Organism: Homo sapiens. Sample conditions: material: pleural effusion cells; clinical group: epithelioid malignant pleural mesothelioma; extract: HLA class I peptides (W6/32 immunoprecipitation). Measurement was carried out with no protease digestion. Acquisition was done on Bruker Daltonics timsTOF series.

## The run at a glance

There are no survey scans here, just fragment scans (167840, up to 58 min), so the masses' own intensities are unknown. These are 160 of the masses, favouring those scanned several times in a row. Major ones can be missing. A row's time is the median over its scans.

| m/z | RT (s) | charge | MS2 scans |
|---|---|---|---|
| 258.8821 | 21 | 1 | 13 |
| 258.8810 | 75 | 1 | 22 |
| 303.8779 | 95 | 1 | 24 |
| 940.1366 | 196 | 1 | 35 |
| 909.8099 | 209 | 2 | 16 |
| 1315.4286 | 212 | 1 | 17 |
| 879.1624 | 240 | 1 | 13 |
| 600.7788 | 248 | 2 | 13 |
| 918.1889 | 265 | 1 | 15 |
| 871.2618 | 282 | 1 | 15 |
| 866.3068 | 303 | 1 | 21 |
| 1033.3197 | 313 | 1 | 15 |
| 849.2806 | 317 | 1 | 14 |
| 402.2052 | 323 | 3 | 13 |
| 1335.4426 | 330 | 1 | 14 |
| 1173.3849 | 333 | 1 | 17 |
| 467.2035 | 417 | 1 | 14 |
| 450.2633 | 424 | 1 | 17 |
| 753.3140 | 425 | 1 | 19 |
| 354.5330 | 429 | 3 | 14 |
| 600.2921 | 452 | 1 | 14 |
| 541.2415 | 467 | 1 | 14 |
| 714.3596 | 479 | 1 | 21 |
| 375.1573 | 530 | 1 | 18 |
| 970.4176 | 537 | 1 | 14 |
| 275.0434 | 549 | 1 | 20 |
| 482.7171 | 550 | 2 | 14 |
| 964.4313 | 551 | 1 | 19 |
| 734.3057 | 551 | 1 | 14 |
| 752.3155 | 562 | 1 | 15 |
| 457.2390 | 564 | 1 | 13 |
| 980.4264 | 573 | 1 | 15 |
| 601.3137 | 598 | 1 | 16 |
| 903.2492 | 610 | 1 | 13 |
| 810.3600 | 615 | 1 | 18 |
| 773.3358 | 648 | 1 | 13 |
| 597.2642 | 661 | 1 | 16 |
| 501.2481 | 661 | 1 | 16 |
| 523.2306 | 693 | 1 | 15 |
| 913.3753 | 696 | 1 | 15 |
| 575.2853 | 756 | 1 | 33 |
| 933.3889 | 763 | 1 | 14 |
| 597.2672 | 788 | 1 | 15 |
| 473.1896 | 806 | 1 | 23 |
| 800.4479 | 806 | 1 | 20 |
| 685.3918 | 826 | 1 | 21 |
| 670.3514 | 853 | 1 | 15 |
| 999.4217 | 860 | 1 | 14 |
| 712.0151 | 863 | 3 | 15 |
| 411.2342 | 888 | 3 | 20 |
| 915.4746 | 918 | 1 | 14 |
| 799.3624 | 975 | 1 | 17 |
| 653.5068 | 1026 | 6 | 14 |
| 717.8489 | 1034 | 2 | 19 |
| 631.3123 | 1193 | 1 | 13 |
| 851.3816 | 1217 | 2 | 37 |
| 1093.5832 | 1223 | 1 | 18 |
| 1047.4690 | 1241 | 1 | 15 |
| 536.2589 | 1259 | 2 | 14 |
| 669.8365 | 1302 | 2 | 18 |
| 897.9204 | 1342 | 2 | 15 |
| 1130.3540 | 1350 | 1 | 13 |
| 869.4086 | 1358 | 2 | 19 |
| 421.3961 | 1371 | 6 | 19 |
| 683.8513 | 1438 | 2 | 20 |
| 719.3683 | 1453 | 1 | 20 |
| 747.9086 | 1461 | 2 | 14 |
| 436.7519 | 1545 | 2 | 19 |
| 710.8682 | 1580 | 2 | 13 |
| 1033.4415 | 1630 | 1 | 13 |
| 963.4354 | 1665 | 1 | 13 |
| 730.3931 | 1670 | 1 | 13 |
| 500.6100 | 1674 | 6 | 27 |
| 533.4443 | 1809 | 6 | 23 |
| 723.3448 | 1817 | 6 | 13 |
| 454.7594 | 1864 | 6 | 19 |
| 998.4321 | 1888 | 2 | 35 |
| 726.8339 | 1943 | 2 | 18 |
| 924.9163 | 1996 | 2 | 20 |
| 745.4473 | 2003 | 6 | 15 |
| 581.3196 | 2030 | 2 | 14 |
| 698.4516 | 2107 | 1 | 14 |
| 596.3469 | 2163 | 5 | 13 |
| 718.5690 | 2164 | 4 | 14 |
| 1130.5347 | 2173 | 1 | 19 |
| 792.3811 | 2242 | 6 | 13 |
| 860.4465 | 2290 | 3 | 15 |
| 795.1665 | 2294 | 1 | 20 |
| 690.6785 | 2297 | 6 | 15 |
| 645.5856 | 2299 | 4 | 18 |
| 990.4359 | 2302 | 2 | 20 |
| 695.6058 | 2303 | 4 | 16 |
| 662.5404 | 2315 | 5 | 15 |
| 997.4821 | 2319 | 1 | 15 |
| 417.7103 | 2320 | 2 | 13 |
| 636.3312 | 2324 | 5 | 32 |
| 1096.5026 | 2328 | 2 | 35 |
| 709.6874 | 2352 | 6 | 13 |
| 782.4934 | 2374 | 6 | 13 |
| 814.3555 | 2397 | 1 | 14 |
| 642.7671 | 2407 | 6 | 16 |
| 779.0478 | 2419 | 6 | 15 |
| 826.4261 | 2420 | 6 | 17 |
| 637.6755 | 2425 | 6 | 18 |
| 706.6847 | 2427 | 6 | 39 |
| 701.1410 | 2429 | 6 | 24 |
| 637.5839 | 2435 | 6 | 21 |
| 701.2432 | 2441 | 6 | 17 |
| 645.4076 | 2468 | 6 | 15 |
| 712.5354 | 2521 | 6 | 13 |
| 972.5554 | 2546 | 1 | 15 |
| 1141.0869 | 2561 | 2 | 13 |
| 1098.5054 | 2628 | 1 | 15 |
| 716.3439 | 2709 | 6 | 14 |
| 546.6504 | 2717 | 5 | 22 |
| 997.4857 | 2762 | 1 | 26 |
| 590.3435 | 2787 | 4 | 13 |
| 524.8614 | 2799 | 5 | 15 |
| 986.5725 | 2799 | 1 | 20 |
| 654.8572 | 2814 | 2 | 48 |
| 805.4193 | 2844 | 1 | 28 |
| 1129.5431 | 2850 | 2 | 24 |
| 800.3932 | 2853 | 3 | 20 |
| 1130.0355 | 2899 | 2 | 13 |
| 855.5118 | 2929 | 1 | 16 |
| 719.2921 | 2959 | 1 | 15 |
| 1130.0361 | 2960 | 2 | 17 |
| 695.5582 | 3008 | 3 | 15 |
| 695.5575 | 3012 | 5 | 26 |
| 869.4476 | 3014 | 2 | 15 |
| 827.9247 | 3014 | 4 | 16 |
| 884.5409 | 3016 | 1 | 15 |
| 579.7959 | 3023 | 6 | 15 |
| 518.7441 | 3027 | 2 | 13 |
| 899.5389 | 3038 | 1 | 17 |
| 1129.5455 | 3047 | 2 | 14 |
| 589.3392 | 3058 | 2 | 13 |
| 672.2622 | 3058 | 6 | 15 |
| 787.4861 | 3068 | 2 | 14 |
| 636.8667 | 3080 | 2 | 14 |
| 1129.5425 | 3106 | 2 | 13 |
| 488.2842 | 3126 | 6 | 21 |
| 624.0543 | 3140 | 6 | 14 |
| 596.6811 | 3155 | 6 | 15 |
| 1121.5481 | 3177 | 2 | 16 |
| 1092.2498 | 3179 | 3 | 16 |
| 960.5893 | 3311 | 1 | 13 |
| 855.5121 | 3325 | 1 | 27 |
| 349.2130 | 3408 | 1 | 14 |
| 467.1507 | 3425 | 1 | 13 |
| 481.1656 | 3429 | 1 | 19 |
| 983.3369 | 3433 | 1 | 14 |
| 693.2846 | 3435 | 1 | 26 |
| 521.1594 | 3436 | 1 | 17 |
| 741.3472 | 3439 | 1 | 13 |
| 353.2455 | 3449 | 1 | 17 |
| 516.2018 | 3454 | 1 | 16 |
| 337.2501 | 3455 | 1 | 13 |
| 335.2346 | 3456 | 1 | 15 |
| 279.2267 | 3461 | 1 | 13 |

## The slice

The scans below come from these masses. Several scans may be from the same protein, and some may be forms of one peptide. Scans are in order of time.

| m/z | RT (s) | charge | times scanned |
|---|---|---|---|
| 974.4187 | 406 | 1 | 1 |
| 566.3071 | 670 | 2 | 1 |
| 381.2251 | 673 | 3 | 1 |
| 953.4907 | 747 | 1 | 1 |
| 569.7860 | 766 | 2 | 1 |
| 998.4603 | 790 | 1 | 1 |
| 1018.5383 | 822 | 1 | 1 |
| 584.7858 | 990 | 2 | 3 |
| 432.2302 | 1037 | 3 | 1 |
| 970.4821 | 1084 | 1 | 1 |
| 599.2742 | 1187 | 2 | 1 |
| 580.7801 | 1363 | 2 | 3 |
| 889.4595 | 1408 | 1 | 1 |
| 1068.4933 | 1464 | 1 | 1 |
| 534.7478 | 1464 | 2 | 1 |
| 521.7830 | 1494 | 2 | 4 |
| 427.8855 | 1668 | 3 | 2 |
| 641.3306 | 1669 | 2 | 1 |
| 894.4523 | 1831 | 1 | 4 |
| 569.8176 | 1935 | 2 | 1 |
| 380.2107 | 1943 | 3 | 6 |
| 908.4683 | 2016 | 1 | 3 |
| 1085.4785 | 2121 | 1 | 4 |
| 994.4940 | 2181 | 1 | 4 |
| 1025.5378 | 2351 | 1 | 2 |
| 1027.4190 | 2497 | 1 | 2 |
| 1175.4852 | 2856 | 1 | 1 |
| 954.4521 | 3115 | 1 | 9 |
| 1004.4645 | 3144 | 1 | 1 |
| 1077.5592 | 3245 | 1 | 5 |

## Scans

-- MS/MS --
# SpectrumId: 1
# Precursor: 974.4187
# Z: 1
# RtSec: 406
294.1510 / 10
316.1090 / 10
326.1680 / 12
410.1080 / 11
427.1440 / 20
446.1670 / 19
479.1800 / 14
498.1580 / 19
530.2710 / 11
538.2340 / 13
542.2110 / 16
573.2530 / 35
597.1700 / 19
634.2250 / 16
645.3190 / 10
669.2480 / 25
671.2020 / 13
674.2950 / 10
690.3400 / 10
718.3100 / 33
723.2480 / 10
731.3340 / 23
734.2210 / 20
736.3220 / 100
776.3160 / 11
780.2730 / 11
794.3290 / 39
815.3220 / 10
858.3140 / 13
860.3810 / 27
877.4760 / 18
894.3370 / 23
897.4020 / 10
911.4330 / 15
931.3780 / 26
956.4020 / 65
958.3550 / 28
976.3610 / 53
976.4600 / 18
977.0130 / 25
Possible peptides:
1. NEGGSKYGY, very high, 99%
Marked peaks:
530.2710: y4
674.2950: y6 +GS
731.3340: y7 +G
860.3810: y8 +E
573.2530: b6
736.3220: b7 +Y
427.1440: b5-H2O
718.3100: b7-H2O
776.3160: b8-NH3
956.4020: precursor-H2O

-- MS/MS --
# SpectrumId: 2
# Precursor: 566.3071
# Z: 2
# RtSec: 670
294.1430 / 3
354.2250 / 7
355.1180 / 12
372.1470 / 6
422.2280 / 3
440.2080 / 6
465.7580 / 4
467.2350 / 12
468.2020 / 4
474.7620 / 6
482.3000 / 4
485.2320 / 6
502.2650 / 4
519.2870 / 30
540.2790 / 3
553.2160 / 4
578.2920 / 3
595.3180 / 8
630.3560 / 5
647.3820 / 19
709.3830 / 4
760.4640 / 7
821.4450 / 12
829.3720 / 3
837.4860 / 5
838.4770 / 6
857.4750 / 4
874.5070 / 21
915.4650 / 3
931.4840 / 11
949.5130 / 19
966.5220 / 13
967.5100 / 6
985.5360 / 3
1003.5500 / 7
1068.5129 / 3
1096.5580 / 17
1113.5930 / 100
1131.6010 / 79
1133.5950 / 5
Possible peptides:
1. QENLKPKQF, very high, 99%
Marked peaks:
294.1430: y2 +QF
519.2870: y4 +PK
647.3820: y5 +K
760.4640: y6 +L
874.5070: y7 +N
1003.5500: y8 +E
372.1470: b3 +QEN
485.2320: b4 +L
838.4770: b7 +KPK
966.5220: b8 +Q
630.3560: y5-NH3
857.4750: y7-NH3
985.5360: y8-H2O
355.1180: b3-NH3
468.2020: b4-NH3
595.3180: b5-H2O
821.4450: b7-NH3
949.5130: b8-NH3
474.7620: b8-H2O^2+
1131.6010: precursor
482.3000: internal-KPKQ
967.5100: b8 isotope

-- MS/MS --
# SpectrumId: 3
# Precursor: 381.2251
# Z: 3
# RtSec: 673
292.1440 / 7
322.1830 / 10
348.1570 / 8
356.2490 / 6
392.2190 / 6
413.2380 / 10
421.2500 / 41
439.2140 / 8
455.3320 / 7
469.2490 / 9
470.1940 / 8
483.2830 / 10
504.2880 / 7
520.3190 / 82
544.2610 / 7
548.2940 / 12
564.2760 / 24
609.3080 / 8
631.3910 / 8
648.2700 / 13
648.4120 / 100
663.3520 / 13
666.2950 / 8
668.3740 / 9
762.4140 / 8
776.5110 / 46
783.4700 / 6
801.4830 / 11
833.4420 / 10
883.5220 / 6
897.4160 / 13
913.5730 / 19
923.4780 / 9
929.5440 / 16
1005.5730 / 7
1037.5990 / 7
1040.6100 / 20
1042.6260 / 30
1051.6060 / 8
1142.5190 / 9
Possible peptides:
1. TTYKKVVFR, very high, 99%
Marked peaks:
322.1830: y2 +FR
421.2500: y3 +V
520.3190: y4 +V
648.4120: y5 +K
776.5110: y6 +K
1040.6100: y8 +TY
631.3910: y5-NH3
455.3320: internal-KKVV

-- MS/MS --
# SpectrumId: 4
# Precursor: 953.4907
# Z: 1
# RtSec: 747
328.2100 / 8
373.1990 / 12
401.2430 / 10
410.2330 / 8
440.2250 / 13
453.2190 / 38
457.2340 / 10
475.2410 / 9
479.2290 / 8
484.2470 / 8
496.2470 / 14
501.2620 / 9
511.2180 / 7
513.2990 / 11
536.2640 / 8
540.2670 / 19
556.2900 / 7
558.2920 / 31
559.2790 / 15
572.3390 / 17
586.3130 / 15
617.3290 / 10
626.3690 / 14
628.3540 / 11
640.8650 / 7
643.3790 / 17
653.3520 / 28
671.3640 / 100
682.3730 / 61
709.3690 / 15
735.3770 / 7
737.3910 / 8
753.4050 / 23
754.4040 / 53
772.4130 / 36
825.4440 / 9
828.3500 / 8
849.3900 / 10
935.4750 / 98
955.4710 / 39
Possible peptides:
1. EAAKGTLTY, very high, 99%
Marked peaks:
682.3730: y6
753.4050: y7 +A
457.2340: b5
558.2920: b6 +T
671.3640: b7 +L
772.4130: b8 +T
536.2640: y5-H2O
540.2670: b6-H2O
653.3520: b7-H2O
754.4040: b8-H2O
643.3790: a7
935.4750: precursor-H2O
373.1990: internal-GTLT

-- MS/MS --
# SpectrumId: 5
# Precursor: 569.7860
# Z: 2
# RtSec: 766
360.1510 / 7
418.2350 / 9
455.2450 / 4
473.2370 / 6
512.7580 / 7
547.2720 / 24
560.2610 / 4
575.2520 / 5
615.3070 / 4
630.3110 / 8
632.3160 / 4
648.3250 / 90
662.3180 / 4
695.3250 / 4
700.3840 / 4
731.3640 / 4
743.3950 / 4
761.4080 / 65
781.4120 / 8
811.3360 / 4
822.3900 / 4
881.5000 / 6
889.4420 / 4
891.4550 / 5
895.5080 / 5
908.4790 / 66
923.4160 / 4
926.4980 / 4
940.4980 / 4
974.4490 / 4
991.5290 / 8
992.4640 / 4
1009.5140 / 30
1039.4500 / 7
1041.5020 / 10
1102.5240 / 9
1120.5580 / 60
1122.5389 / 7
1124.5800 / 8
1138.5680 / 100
Possible peptides:
1. ETFLTERDK, very high, 99%
Marked peaks:
418.2350: y3 +RDK
547.2720: y4 +E
648.3250: y5 +T
761.4080: y6 +L
908.4790: y7 +F
1009.5140: y8 +T
992.4640: b8
630.3110: y5-H2O
743.3950: y6-H2O
891.4550: y7-NH3
991.5290: y8-H2O
360.1510: b3-H2O
473.2370: b4-H2O
974.4490: b8-H2O
1138.5680: precursor

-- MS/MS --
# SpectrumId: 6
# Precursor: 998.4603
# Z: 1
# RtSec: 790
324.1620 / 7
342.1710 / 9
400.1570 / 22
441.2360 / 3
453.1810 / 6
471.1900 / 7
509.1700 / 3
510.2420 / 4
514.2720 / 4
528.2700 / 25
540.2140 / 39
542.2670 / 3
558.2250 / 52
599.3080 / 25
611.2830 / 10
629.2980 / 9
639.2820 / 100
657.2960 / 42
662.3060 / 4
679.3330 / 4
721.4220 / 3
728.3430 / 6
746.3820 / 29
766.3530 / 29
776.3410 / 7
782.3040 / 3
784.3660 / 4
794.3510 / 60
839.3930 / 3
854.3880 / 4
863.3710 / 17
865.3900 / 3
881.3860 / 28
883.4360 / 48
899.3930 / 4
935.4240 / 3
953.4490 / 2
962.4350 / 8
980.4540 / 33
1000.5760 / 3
Possible peptides:
1. DHFASVHSV, very high, 99%
Marked peaks:
342.1710: y3 +HSV
441.2360: y4 +V
528.2700: y5 +S
599.3080: y6 +A
746.3820: y7 +F
883.4360: y8 +H
400.1570: b3 +DHF
471.1900: b4 +A
558.2250: b5 +S
657.2960: b6 +V
794.3510: b7 +H
881.3860: b8 +S
324.1620: y3-H2O
728.3430: y7-H2O
453.1810: b4-H2O
540.2140: b5-H2O
639.2820: b6-H2O
776.3410: b7-H2O
863.3710: b8-H2O
629.2980: a6
766.3530: a7
980.4540: precursor-H2O

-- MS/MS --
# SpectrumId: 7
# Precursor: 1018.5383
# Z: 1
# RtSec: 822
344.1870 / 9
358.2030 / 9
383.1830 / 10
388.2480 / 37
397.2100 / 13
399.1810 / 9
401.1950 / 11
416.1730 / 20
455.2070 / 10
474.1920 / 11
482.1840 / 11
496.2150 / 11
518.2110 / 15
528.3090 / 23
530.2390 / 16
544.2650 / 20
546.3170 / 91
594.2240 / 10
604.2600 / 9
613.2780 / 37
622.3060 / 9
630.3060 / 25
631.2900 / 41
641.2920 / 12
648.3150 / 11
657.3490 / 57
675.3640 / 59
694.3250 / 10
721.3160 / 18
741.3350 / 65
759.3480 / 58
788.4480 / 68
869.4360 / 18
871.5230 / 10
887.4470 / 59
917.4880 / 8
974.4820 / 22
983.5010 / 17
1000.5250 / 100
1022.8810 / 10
Possible peptides:
1. TEIEGTQKL, very high, 99%
Marked peaks:
388.2480: y3 +QKL
546.3170: y5 +GT
675.3640: y6 +E
788.4480: y7 +I
917.4880: y8 +E
344.1870: b3 +TEI
530.2390: b5 +EG
631.2900: b6 +T
759.3480: b7 +Q
887.4470: b8 +K
528.3090: y5-H2O
657.3490: y6-H2O
455.2070: b4-H2O
613.2780: b6-H2O
741.3350: b7-H2O
869.4360: b8-H2O
1000.5250: precursor-H2O
358.2030: internal-TQK
401.1950: internal-IEGT
416.1730: internal-EGTQ

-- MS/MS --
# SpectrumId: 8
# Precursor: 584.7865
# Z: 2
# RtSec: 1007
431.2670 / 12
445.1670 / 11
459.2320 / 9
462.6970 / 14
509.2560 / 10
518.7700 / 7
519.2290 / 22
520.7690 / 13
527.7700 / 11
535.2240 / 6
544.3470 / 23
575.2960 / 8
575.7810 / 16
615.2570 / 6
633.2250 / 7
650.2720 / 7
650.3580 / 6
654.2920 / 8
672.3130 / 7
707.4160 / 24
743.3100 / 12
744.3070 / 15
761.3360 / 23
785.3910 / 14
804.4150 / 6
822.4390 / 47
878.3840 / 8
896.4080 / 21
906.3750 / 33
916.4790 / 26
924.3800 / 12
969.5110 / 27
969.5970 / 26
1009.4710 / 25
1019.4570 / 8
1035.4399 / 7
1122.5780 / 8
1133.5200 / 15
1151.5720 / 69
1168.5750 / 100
Possible peptides:
1. DHHENKYLL, very high, 99%
Marked peaks:
650.3580: y5
916.4790: y7 +HE
633.2250: b5
761.3360: b6 +K
924.3800: b7 +Y
462.6970: b7^2+
519.2290: b8^2+ +L
518.7700: y8-NH3^2+
743.3100: b6-H2O
744.3070: b6-NH3
906.3750: b7-H2O
1019.4570: b8-H2O
575.7810: precursor-H2O^2+

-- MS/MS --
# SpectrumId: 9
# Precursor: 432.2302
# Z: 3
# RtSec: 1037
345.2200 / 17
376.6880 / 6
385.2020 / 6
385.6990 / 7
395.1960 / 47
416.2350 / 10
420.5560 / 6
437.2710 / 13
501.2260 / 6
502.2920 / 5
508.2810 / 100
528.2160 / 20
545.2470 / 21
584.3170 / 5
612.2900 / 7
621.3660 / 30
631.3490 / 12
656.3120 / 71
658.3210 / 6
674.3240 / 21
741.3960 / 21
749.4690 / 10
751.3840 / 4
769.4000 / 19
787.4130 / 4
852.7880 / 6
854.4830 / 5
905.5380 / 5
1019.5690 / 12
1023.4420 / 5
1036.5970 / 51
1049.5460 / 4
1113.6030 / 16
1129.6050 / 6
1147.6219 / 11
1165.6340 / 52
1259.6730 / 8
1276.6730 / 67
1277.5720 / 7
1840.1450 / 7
Possible peptides:
1. EEMRKIIGRY, very high, 99%
Marked peaks:
395.1960: y3 +GRY
508.2810: y4 +I
621.3660: y5 +I
749.4690: y6 +K
905.5380: y7 +R
1036.5970: y8 +M
1165.6340: y9 +E
674.3240: b5
787.4130: b6 +I
1113.6030: b9 +IGR
1019.5690: y8-NH3
1147.6219: y9-H2O
528.2160: b4-H2O
656.3120: b5-H2O
769.4000: b6-H2O
385.2020: b6-H2O^2+
385.6990: b6-NH3^2+
416.2350: internal-MRK

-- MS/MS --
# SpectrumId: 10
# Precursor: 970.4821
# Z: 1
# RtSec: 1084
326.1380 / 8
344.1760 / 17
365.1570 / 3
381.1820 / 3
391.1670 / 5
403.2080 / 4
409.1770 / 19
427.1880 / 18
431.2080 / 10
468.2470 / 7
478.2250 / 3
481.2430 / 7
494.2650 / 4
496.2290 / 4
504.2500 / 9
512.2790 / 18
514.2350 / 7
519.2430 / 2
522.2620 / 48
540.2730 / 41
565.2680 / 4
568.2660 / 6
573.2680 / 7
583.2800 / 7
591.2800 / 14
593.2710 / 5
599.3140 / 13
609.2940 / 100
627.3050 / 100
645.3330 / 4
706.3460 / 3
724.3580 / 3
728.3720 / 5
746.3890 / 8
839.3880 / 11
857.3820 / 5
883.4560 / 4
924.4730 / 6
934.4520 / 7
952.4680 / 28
Possible peptides:
1. SHTTLSPDL, very high, 99%
Marked peaks:
344.1760: y3 +PDL
431.2080: y4 +S
645.3330: y6 +TL
746.3890: y7 +T
883.4560: y8 +H
326.1380: b3 +SHT
427.1880: b4 +T
540.2730: b5 +L
627.3050: b6 +S
724.3580: b7 +P
839.3880: b8 +D
728.3720: y7-H2O
409.1770: b4-H2O
522.2620: b5-H2O
609.2940: b6-H2O
706.3460: b7-H2O
512.2790: a5
599.3140: a6
952.4680: precursor-H2O

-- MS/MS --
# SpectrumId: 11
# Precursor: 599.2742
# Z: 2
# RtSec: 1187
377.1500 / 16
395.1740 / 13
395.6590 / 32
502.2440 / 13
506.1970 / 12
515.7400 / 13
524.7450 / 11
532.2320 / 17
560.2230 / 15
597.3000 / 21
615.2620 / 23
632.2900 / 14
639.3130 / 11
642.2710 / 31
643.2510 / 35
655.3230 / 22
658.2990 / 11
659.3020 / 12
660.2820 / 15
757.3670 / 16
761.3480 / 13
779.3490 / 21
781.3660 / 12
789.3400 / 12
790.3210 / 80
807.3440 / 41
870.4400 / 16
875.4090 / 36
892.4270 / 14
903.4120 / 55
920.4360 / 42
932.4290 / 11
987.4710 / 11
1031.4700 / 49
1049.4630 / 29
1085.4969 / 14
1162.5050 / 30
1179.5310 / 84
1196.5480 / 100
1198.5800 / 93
Possible peptides:
1. QHQEHFIQM, very high, 99%
Marked peaks:
932.4290: y7
660.2820: b5
807.3440: b6 +F
920.4360: b7 +I
524.7450: b8^2+ +Q
658.2990: y5-NH3
377.1500: b3-NH3
506.1970: b4-NH3
642.2710: b5-H2O
643.2510: b5-NH3
789.3400: b6-H2O
790.3210: b6-NH3
395.1740: b6-H2O^2+
395.6590: b6-NH3^2+
903.4120: b7-NH3
1031.4700: b8-NH3
515.7400: b8-H2O^2+
632.2900: a5
779.3490: a6
892.4270: a7
532.2320: internal-HQEH

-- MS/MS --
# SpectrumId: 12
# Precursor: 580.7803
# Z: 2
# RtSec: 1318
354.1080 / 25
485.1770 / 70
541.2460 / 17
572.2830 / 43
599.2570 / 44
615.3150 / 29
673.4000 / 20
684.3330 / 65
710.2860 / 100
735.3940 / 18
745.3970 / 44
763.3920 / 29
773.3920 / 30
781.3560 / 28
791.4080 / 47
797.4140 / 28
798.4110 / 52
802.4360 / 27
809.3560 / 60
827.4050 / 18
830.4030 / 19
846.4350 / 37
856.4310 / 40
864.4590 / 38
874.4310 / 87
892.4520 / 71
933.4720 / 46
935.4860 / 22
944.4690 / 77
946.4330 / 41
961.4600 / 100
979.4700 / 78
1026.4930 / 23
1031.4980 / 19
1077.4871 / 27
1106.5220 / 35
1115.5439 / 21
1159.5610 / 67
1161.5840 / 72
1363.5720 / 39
Possible peptides:
1. ESFLRGTTSY, very high, 99%
Marked peaks:
684.3330: y6
797.4140: y7 +L
944.4690: y8 +F
1031.4980: y9 +S
791.4080: b7
892.4520: b8 +T
979.4700: b9 +S
615.3150: b5-H2O
773.3920: b7-H2O
874.4310: b8-H2O
961.4600: b9-H2O
864.4590: a8
572.2830: precursor-NH3^2+

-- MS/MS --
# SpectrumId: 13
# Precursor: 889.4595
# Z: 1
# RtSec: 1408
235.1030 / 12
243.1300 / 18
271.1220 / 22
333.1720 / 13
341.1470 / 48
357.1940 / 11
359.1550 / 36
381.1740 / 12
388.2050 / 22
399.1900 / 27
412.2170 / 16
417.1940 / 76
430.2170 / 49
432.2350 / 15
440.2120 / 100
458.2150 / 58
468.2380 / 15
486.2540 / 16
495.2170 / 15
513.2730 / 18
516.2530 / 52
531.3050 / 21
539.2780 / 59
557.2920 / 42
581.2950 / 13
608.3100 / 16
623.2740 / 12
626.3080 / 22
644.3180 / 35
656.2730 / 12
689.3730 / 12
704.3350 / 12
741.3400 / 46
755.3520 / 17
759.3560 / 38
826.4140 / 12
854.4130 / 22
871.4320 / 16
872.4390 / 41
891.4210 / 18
Possible peptides:
1. AEGTVVSNL, very high, 99%
Marked peaks:
333.1720: y3 +SNL
432.2350: y4 +V
531.3050: y5 +V
689.3730: y7 +GT
359.1550: b4
458.2150: b5 +V
557.2920: b6 +V
644.3180: b7 +S
341.1470: b4-H2O
440.2120: b5-H2O
539.2780: b6-H2O
626.3080: b7-H2O
741.3400: b8-NH3
430.2170: a5
871.4320: precursor-H2O
872.4390: precursor-NH3

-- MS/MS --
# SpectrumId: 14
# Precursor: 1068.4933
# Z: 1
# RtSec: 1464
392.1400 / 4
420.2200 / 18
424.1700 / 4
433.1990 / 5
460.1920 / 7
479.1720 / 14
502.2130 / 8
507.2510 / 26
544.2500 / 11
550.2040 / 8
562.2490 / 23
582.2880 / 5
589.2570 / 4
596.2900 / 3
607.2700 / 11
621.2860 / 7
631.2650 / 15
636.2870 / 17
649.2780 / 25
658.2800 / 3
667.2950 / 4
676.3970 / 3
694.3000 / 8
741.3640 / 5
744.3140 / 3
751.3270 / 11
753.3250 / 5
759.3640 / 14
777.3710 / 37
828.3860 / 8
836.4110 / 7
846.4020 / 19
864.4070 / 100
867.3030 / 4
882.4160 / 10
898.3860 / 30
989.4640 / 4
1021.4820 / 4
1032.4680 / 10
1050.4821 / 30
Possible peptides:
1. AVFDESKSW, very high, 99%
Marked peaks:
420.2200: y3 +KSW
507.2510: y4 +S
636.2870: y5 +E
751.3270: y6 +D
898.3860: y7 +F
433.1990: b4
562.2490: b5 +E
649.2780: b6 +S
777.3710: b7 +K
864.4070: b8 +S
631.2650: b6-H2O
759.3640: b7-H2O
846.4020: b8-H2O
621.2860: a6
836.4110: a8
1050.4821: precursor-H2O
392.1400: internal-FDE
479.1720: internal-FDES

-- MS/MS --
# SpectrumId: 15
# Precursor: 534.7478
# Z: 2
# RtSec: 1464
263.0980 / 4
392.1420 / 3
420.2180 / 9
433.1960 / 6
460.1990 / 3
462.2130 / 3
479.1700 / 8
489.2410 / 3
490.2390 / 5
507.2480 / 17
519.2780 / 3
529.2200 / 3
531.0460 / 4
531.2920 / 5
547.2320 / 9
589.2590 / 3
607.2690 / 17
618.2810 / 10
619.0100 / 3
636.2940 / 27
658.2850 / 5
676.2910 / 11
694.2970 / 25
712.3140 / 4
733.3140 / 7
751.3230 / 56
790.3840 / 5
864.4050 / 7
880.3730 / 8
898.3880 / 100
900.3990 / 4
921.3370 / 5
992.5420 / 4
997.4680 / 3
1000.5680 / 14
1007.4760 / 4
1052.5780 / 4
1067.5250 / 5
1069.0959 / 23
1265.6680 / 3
Same neutral mass as scan 14, at another charge and at about the same time. Shared peaks include that scan's b4, b8, y3, y4, y5, y6 and y7.
Possible peptides:
1. AVFDESKSW, very high, 99%
Marked peaks:
420.2180: y3 +KSW
507.2480: y4 +S
636.2940: y5 +E
751.3230: y6 +D
898.3880: y7 +F
997.4680: y8 +V
433.1960: b4
864.4050: b8
489.2410: y4-H2O
490.2390: y4-NH3
618.2810: y5-H2O
733.3140: y6-H2O
880.3730: y7-H2O
263.0980: internal-FD
392.1420: internal-FDE
460.1990: internal-DESK
479.1700: internal-FDES

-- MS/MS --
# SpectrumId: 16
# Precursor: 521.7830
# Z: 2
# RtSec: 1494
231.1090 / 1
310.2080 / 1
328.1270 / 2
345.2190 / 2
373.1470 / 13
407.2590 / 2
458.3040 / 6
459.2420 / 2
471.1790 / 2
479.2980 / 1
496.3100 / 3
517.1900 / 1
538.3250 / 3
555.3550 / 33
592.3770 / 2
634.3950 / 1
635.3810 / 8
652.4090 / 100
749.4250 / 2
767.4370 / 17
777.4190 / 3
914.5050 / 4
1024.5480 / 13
Possible peptides:
1. QFDPPIVAR, very high, 99%
Marked peaks:
345.2190: y3 +VAR
458.3040: y4 +I
555.3550: y5 +P
652.4090: y6 +P
767.4370: y7 +D
914.5050: y8 +F
538.3250: y5-NH3
635.3810: y6-NH3
749.4250: y7-H2O
373.1470: b3-H2O
471.1790: b4-NH3
310.2080: internal-PIV
407.2590: internal-PPIV

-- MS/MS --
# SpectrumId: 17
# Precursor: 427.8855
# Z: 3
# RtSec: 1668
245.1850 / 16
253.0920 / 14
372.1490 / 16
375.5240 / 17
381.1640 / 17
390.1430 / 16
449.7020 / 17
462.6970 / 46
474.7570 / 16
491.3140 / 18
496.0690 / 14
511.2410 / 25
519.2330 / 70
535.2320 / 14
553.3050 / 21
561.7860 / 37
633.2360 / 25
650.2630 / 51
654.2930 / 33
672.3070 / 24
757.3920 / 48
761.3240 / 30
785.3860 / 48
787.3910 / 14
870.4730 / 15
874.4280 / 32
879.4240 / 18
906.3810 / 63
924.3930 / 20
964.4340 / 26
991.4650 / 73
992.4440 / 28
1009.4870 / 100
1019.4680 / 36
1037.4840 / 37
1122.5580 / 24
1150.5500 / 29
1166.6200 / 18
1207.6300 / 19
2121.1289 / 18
Relative to scan 8, this peptide measures about 113.08 Da heavier. Recurring here: that scan's b5, b6, b7, b7^2+ and b8^2+.
Possible peptides:
1. DHHENKYLLL, very high, 99%
Marked peaks:
245.1850: y2 +LL
1166.6200: y9
253.0920: b2 +DH
390.1430: b3 +H
633.2360: b5 +EN
761.3240: b6 +K
381.1640: b6^2+
924.3930: b7 +Y
462.6970: b7^2+
1037.4840: b8 +L
519.2330: b8^2+
1150.5500: b9 +L
372.1490: b3-H2O
906.3810: b7-H2O
1019.4680: b8-H2O
1009.4870: a8
1122.5580: a9

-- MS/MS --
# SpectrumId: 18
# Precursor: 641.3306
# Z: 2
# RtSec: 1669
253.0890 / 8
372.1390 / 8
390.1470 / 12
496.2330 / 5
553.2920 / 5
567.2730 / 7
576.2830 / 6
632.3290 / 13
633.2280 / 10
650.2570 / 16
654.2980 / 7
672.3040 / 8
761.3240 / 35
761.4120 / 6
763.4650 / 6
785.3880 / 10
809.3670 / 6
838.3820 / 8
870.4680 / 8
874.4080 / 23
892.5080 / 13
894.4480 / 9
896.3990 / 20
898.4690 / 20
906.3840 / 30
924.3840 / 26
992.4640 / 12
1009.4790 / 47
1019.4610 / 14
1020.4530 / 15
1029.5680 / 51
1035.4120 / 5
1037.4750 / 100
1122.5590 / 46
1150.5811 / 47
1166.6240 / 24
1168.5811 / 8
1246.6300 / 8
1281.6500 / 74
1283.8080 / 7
Same neutral mass as scan 17, in a different charge state and at about the same time. The peaks in common include scan 17's b2, b3, b5, b6, b7, b8 and y9.
Possible peptides:
1. DHHENKYLLL, very high, 99%
Marked peaks:
763.4650: y6
892.5080: y7 +E
1029.5680: y8 +H
1166.6240: y9 +H
253.0890: b2 +DH
390.1470: b3 +H
633.2280: b5 +EN
761.3240: b6 +K
924.3840: b7 +Y
1037.4750: b8 +L
372.1390: b3-H2O
906.3840: b7-H2O
1019.4610: b8-H2O
1020.4530: b8-NH3
567.2730: b9-NH3^2+
896.3990: a7
1009.4790: a8
632.3290: precursor-H2O^2+
1281.6500: precursor

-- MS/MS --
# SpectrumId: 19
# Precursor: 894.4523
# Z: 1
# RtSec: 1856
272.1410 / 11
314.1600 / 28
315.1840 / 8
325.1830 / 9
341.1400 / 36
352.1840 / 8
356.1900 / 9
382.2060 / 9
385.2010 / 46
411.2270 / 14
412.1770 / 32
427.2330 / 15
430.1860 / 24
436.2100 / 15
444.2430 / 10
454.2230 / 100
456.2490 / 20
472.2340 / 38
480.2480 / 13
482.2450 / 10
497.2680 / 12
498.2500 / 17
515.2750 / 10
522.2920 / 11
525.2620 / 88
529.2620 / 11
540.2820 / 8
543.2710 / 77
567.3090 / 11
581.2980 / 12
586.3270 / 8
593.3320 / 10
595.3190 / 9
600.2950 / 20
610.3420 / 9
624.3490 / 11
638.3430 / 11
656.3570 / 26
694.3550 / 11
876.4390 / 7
Possible peptides:
1. AEIASALGY, very high, 99%
Marked peaks:
352.1840: y3 +LGY
581.2980: y6 +ASA
694.3550: y7 +I
314.1600: b3 +AEI
385.2010: b4 +A
472.2340: b5 +S
543.2710: b6 +A
656.3570: b7 +L
454.2230: b5-H2O
525.2620: b6-H2O
638.3430: b7-H2O
444.2430: a5
515.2750: a6
876.4390: precursor-H2O

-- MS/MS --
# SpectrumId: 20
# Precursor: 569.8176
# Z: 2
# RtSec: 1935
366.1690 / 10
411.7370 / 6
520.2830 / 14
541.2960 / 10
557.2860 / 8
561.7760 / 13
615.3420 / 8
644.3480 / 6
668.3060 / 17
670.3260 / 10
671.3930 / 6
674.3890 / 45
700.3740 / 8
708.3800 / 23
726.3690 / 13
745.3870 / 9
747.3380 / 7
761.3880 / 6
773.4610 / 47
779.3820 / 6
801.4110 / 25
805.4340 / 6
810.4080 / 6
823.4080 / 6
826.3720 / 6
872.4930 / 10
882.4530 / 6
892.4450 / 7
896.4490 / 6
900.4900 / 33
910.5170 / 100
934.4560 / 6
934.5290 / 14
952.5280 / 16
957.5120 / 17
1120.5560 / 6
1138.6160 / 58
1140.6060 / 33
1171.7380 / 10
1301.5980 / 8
Possible peptides:
1. VEHVSRLLW, very high, 99%
Marked peaks:
674.3890: y5
773.4610: y6 +V
910.5170: y7 +H
520.2830: y8^2+ +E
366.1690: b3 +VEH
708.3800: b6 +VSR
934.5290: b8 +LL
1138.6160: precursor

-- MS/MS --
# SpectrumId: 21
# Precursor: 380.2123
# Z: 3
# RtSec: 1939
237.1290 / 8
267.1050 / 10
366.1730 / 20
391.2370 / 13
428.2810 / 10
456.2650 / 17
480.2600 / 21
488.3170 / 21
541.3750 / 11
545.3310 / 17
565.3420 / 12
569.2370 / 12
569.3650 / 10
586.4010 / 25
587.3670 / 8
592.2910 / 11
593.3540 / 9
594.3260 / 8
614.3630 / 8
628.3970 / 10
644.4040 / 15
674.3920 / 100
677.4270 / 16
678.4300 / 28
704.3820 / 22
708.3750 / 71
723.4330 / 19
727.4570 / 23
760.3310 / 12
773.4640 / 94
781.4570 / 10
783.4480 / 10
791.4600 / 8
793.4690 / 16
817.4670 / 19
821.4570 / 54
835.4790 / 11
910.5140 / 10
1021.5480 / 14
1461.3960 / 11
Same neutral mass as scan 20, in a different charge state and at about the same time. Shared peaks include scan 20's b3, b6, y5, y6 and y7.
Possible peptides:
1. VEHVSRLLW, very high, 99%
Marked peaks:
587.3670: y4
674.3920: y5 +S
773.4640: y6 +V
910.5140: y7 +H
366.1730: b3 +VEH
708.3750: b6 +VSR
821.4570: b7 +L
1021.5480: y8-H2O
793.4690: a7
237.1290: internal-HV
267.1050: internal-EH
480.2600: internal-HVSR

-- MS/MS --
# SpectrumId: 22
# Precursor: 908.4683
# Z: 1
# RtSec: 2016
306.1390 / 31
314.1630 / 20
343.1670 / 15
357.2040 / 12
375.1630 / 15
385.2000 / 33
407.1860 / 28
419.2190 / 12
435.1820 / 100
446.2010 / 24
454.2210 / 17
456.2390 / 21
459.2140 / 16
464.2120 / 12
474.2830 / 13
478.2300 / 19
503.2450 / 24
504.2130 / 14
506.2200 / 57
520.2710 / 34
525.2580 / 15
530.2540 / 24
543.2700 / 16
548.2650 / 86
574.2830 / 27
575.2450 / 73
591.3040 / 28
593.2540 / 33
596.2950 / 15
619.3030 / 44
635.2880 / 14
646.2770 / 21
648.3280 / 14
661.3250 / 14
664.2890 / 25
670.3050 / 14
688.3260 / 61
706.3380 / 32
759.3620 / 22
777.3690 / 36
Possible peptides:
1. YAAEIASAL, very high, 99%
Marked peaks:
474.2830: y5
306.1390: b3 +YAA
435.1820: b4 +E
548.2650: b5 +I
619.3030: b6 +A
706.3380: b7 +S
777.3690: b8 +A
530.2540: b5-H2O
688.3260: b7-H2O
759.3620: b8-H2O
407.1860: a4
520.2710: a5
591.3040: a6
314.1630: internal-AEI
385.2000: internal-AAEI

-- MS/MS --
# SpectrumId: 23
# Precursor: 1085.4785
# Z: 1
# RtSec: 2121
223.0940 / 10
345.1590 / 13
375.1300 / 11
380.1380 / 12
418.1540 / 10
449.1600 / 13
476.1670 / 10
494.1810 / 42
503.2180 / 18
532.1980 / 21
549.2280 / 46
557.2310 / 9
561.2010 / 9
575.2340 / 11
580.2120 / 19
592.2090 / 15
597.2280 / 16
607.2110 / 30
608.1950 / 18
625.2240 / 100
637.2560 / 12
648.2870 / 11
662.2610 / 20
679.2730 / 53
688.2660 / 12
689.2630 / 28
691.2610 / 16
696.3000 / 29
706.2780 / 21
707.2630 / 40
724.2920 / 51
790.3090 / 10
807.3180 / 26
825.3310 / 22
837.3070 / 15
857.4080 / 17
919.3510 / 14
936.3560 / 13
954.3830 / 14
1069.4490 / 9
Possible peptides:
1. SYENMVTEI, very high, 99%
Marked peaks:
380.1380: b3 +SYE
494.1810: b4 +N
625.2240: b5 +M
724.2920: b6 +V
825.3310: b7 +T
954.3830: b8 +E
476.1670: b4-H2O
607.2110: b5-H2O
608.1950: b5-NH3
706.2780: b6-H2O
707.2630: b6-NH3
807.3180: b7-H2O
936.3560: b8-H2O
597.2280: a5
696.3000: a6
345.1590: internal-NMV
375.1300: internal-ENM

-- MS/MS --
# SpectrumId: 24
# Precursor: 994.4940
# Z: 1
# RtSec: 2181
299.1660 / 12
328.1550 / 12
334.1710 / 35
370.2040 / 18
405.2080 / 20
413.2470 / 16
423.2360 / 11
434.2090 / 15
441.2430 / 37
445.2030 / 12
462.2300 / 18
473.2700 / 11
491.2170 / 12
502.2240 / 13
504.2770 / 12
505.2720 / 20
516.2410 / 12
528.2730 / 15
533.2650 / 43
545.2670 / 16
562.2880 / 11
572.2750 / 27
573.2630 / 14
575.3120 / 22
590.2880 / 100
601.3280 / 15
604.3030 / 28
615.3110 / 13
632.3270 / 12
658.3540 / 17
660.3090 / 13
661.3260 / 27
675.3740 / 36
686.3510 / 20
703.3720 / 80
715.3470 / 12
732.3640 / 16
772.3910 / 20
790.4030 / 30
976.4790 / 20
Possible peptides:
1. YVAAQGISW, very high, 99%
Marked peaks:
462.2300: y4
661.3260: y6 +AQ
732.3640: y7 +A
334.1710: b3 +YVA
405.2080: b4 +A
533.2650: b5 +Q
590.2880: b6 +G
703.3720: b7 +I
790.4030: b8 +S
516.2410: b5-NH3
572.2750: b6-H2O
573.2630: b6-NH3
686.3510: b7-NH3
772.3910: b8-H2O
505.2720: a5
562.2880: a6
675.3740: a7
976.4790: precursor-H2O
299.1660: internal-QGI
328.1550: internal-AAQG
370.2040: internal-VAAQ

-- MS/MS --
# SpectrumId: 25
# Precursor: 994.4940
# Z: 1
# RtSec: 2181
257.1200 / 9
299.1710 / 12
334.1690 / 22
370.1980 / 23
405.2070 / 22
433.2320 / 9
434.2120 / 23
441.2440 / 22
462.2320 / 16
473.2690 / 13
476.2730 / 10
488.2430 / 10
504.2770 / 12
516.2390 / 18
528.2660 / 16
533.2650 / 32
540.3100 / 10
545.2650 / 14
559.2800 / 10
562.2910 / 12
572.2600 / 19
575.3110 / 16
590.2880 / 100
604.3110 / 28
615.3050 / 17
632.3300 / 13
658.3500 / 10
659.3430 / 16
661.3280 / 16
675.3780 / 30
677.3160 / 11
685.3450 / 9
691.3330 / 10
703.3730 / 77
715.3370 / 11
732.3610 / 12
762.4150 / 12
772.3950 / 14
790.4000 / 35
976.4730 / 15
Same precursor as scan 24 and at about the same time. Recurring here: scan 24's b4, b5, b6, b7, b8, y4, y6 and y7.
Possible peptides:
1. YVAAQGISW, very high, 99%
Marked peaks:
462.2320: y4
661.3280: y6 +AQ
732.3610: y7 +A
334.1690: b3 +YVA
405.2070: b4 +A
533.2650: b5 +Q
590.2880: b6 +G
703.3730: b7 +I
790.4000: b8 +S
715.3370: y7-NH3
516.2390: b5-NH3
772.3950: b8-H2O
562.2910: a6
675.3780: a7
762.4150: a8
976.4730: precursor-H2O
257.1200: internal-AQG
299.1710: internal-QGI

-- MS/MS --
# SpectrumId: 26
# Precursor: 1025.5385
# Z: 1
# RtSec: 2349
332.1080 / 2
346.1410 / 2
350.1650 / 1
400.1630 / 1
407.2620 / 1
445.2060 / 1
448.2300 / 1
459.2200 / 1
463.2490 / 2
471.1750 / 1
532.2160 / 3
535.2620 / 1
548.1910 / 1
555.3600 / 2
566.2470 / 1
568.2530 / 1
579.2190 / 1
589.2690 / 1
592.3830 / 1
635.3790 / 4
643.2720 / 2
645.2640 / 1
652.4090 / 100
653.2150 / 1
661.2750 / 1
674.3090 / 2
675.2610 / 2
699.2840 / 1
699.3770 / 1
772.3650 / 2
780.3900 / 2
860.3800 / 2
Possible peptides:
1. (pyro)-QFDPPIVAR, high, 95%
Marked peaks:
555.3600: y5
652.4090: y6 +P
471.1750: b4
568.2530: b5 +P
780.3900: b7 +IV
635.3790: y6-NH3
346.1410: a3
407.2620: internal-PPIV

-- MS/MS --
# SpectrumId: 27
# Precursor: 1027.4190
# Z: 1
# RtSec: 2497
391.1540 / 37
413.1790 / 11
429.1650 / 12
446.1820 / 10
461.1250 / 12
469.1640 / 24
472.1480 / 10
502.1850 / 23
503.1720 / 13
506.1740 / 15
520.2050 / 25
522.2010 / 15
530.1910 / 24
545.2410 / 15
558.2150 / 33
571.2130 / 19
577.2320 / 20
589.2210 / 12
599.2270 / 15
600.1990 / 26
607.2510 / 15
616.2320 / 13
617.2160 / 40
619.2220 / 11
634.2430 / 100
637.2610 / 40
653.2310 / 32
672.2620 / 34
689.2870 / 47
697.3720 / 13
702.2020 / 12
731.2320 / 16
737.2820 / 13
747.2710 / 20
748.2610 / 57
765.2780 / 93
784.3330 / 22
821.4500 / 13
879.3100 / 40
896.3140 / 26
Possible peptides:
1. NEFEGGMML, very high, 99%
Marked peaks:
637.2610: y6
784.3330: y7 +F
391.1540: b3 +NEF
520.2050: b4 +E
577.2320: b5 +G
634.2430: b6 +G
765.2780: b7 +M
896.3140: b8 +M
502.1850: b4-H2O
503.1720: b4-NH3
616.2320: b6-H2O
617.2160: b6-NH3
747.2710: b7-H2O
748.2610: b7-NH3
879.3100: b8-NH3
737.2820: a7

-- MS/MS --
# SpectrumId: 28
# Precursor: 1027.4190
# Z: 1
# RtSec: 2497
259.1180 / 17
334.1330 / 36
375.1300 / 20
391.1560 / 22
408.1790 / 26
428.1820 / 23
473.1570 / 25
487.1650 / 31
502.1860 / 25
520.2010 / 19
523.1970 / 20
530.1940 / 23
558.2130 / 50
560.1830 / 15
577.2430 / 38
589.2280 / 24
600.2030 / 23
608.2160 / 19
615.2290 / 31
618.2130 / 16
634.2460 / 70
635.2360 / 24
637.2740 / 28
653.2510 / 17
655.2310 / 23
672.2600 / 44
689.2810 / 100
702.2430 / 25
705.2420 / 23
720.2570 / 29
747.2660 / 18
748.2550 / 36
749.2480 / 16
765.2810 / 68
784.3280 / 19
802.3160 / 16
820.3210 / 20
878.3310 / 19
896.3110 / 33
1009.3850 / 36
Same precursor as scan 27 and at about the same time. Recurring here: scan 27's b3, b4, b5, b6, b7, b8, y6 and y7.
Possible peptides:
1. NEFEGGMML, very high, 99%
Marked peaks:
637.2740: y6
784.3280: y7 +F
391.1560: b3 +NEF
520.2010: b4 +E
577.2430: b5 +G
634.2460: b6 +G
765.2810: b7 +M
896.3110: b8 +M
502.1860: b4-H2O
560.1830: b5-NH3
747.2660: b7-H2O
748.2550: b7-NH3
878.3310: b8-H2O
1009.3850: precursor-H2O
334.1330: internal-FEG
375.1300: internal-EGGM
749.2480: b7-NH3 isotope

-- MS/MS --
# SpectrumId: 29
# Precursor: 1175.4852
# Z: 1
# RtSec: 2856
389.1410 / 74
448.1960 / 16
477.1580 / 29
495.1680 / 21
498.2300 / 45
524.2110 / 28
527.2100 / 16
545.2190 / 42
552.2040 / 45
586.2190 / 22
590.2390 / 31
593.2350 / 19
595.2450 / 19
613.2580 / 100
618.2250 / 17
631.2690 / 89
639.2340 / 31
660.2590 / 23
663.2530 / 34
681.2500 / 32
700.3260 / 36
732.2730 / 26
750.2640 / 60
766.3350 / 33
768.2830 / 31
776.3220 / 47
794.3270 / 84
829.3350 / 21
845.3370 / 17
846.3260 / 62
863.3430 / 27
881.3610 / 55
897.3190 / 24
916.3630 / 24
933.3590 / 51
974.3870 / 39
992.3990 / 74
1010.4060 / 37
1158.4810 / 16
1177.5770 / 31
Possible peptides:
1. EISWDYSEF, very high, 99%
Marked peaks:
545.2190: y4
846.3260: y6 +WD
933.3590: y7 +S
631.2690: b5
794.3270: b6 +Y
881.3610: b7 +S
1010.4060: b8 +E
527.2100: y4-H2O
498.2300: b4-H2O
613.2580: b5-H2O
776.3220: b6-H2O
863.3430: b7-H2O
992.3990: b8-H2O
766.3350: a6
389.1410: internal-SWD
495.1680: internal-DYSE
552.2040: internal-SWDY

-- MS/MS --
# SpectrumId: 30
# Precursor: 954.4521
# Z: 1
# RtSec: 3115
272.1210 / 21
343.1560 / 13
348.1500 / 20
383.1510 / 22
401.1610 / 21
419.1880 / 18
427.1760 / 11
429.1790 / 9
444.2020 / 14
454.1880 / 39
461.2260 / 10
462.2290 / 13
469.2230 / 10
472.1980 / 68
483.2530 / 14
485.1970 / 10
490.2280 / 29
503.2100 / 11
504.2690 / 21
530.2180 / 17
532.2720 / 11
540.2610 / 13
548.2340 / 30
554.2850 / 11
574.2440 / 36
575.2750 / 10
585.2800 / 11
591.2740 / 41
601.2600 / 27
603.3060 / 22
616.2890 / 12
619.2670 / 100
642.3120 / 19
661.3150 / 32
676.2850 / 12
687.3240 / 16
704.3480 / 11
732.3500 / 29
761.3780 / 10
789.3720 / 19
Possible peptides:
1. EAAEAFLGF, very high, 99%
Marked peaks:
483.2530: y4
554.2850: y5 +A
272.1210: b3 +EAA
401.1610: b4 +E
472.1980: b5 +A
619.2670: b6 +F
732.3500: b7 +L
789.3720: b8 +G
383.1510: b4-H2O
454.1880: b5-H2O
601.2600: b6-H2O
444.2020: a5
591.2740: a6
704.3480: a7
761.3780: a8
343.1560: internal-AAEA
348.1500: internal-EAF
419.1880: internal-AEAF

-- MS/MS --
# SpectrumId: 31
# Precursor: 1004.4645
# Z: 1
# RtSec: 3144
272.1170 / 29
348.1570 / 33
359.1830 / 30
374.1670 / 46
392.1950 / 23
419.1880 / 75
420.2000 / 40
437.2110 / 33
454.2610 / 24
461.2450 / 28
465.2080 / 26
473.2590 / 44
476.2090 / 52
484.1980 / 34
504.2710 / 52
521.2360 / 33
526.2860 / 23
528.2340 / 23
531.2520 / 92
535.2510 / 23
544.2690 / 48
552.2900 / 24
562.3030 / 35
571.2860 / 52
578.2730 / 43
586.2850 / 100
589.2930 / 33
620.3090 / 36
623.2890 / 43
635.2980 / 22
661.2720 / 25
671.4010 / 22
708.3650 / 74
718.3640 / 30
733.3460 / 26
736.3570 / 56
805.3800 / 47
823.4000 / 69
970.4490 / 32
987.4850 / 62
Possible peptides:
1. AEAFLGFSY, very high, 99%
Marked peaks:
586.2850: y5
733.3460: y6 +F
272.1170: b3 +AEA
419.1880: b4 +F
589.2930: b6 +LG
736.3570: b7 +F
823.4000: b8 +S
571.2860: b6-H2O
805.3800: b8-H2O
708.3650: a7
348.1570: internal-EAF

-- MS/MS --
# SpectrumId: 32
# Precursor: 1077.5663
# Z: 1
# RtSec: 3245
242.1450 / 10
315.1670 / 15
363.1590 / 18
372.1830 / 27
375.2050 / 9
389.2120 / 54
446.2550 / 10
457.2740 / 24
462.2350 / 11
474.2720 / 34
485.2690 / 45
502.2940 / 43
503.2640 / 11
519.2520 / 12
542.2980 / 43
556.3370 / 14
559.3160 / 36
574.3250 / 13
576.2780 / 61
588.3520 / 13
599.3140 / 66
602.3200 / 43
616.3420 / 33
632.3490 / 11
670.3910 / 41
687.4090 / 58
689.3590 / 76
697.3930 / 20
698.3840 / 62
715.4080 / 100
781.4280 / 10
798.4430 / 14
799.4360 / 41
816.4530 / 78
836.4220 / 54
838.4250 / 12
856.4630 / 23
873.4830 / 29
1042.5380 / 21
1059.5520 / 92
Possible peptides:
1. QLFIGGVTGW, very high, 99%
Marked peaks:
363.1590: y3 +TGW
462.2350: y4 +V
519.2520: y5 +G
576.2780: y6 +G
689.3590: y7 +I
836.4220: y8 +F
242.1450: b2 +QL
389.2120: b3 +F
502.2940: b4 +I
559.3160: b5 +G
616.3420: b6 +G
715.4080: b7 +V
816.4530: b8 +T
873.4830: b9 +G
542.2980: b5-NH3
599.3140: b6-NH3
697.3930: b7-H2O
698.3840: b7-NH3
798.4430: b8-H2O
799.4360: b8-NH3
856.4630: b9-NH3
588.3520: a6
687.4090: a7
1059.5520: precursor-H2O
315.1670: internal-GGVT
375.2050: internal-FIGG

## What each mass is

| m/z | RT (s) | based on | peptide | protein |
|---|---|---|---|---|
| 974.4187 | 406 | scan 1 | NEGGSKYGY | ADAM28 |
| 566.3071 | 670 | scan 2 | QENLKPKQF | PTK2B |
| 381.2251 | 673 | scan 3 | TTYKKVVFR | F5 |
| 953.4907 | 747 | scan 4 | EAAKGTLTY | SGK1 |
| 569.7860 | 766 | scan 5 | ETFLTERDK | TRPC4AP |
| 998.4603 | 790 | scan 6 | DHFASVHSV | IFT25 |
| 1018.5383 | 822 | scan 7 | TEIEGTQKL | PTK2B |
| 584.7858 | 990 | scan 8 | DHHENKYLL | TRPC4AP |
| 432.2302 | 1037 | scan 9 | EEMRKIIGRY | ABCF2 |
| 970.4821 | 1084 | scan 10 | SHTTLSPDL | F5 |
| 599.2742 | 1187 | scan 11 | QHQEHFIQM | RAD23B |
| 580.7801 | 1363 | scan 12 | ESFLRGTTSY | TRPC4AP |
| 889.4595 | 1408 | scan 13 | AEGTVVSNL | IFT25 |
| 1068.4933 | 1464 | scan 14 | AVFDESKSW | F5 |
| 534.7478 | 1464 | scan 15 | AVFDESKSW | F5 |
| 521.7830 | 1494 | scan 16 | QFDPPIVAR | F5 |
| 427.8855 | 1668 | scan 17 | DHHENKYLLL | TRPC4AP |
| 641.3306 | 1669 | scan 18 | DHHENKYLLL | TRPC4AP |
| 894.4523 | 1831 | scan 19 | AEIASALGY | SGK1 (or a close relative) |
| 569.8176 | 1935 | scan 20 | VEHVSRLLW | ARHGAP4 |
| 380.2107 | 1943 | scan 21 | VEHVSRLLW | ARHGAP4 |
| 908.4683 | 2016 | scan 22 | YAAEIASAL | SGK1 (or a close relative) |
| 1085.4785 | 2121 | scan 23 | SYENMVTEI | RAD23B |
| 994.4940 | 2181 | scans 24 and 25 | YVAAQGISW | F5 |
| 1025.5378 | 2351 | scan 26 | (pyro)-QFDPPIVAR | F5 |
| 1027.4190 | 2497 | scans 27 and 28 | NEFEGGMML | ABCF2 |
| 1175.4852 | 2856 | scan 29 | EISWDYSEF | F5 |
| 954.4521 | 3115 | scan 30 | EAAEAFLGF | SGK1 |
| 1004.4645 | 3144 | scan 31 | AEAFLGFSY | SGK1 |
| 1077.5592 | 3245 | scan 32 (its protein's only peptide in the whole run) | QLFIGGVTGW | FUNDC2 (rests on one peptide) |

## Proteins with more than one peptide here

- Scans 2 and 7: 2 peptides of Protein-tyrosine kinase 2-beta (PTK2B, Q14289). These scans cover residues 219-227 and 937-945 of its 1009 residues.
- Scans 3, 10, 14, 15, 16, 24, 25, 26 and 29: 6 peptides of Coagulation factor V (F5, P12259). These scans cover residues 35-43, 216-224, 1236-1244, 1588-1596, 1613-1621 and 2031-2039 of its 2224 residues.
- Scans 4, 19, 22, 30 and 31: 5 peptides of Serine/threonine-protein kinase Sgk1 (SGK1, O00141). These scans cover residues 6-14, 202-212 and 413-423 of its 431 residues. 2 of the peptides could also come from a close relative.
- Scans 5, 8, 12, 17 and 18: 4 peptides of Short transient receptor potential channel 4-associated protein (TRPC4AP, Q8TEL6). These scans cover residues 59-67, 467-476 and 540-549 of its 797 residues.
- Scans 6 and 13: 2 peptides of Intraflagellar transport protein 25 homolog (IFT25, Q9Y547). These scans cover residues 124-132 and 134-142 of its 144 residues.
- Scans 9, 27 and 28: 2 peptides of ATP-binding cassette sub-family F member 2 (ABCF2, Q9UG63). These scans cover residues 494-503 and 560-568 of its 623 residues.
- Scans 11 and 23: 2 peptides of UV excision repair protein RAD23 homolog B (RAD23B, P54727). These scans cover residues 189-197 and 319-327 of its 409 residues.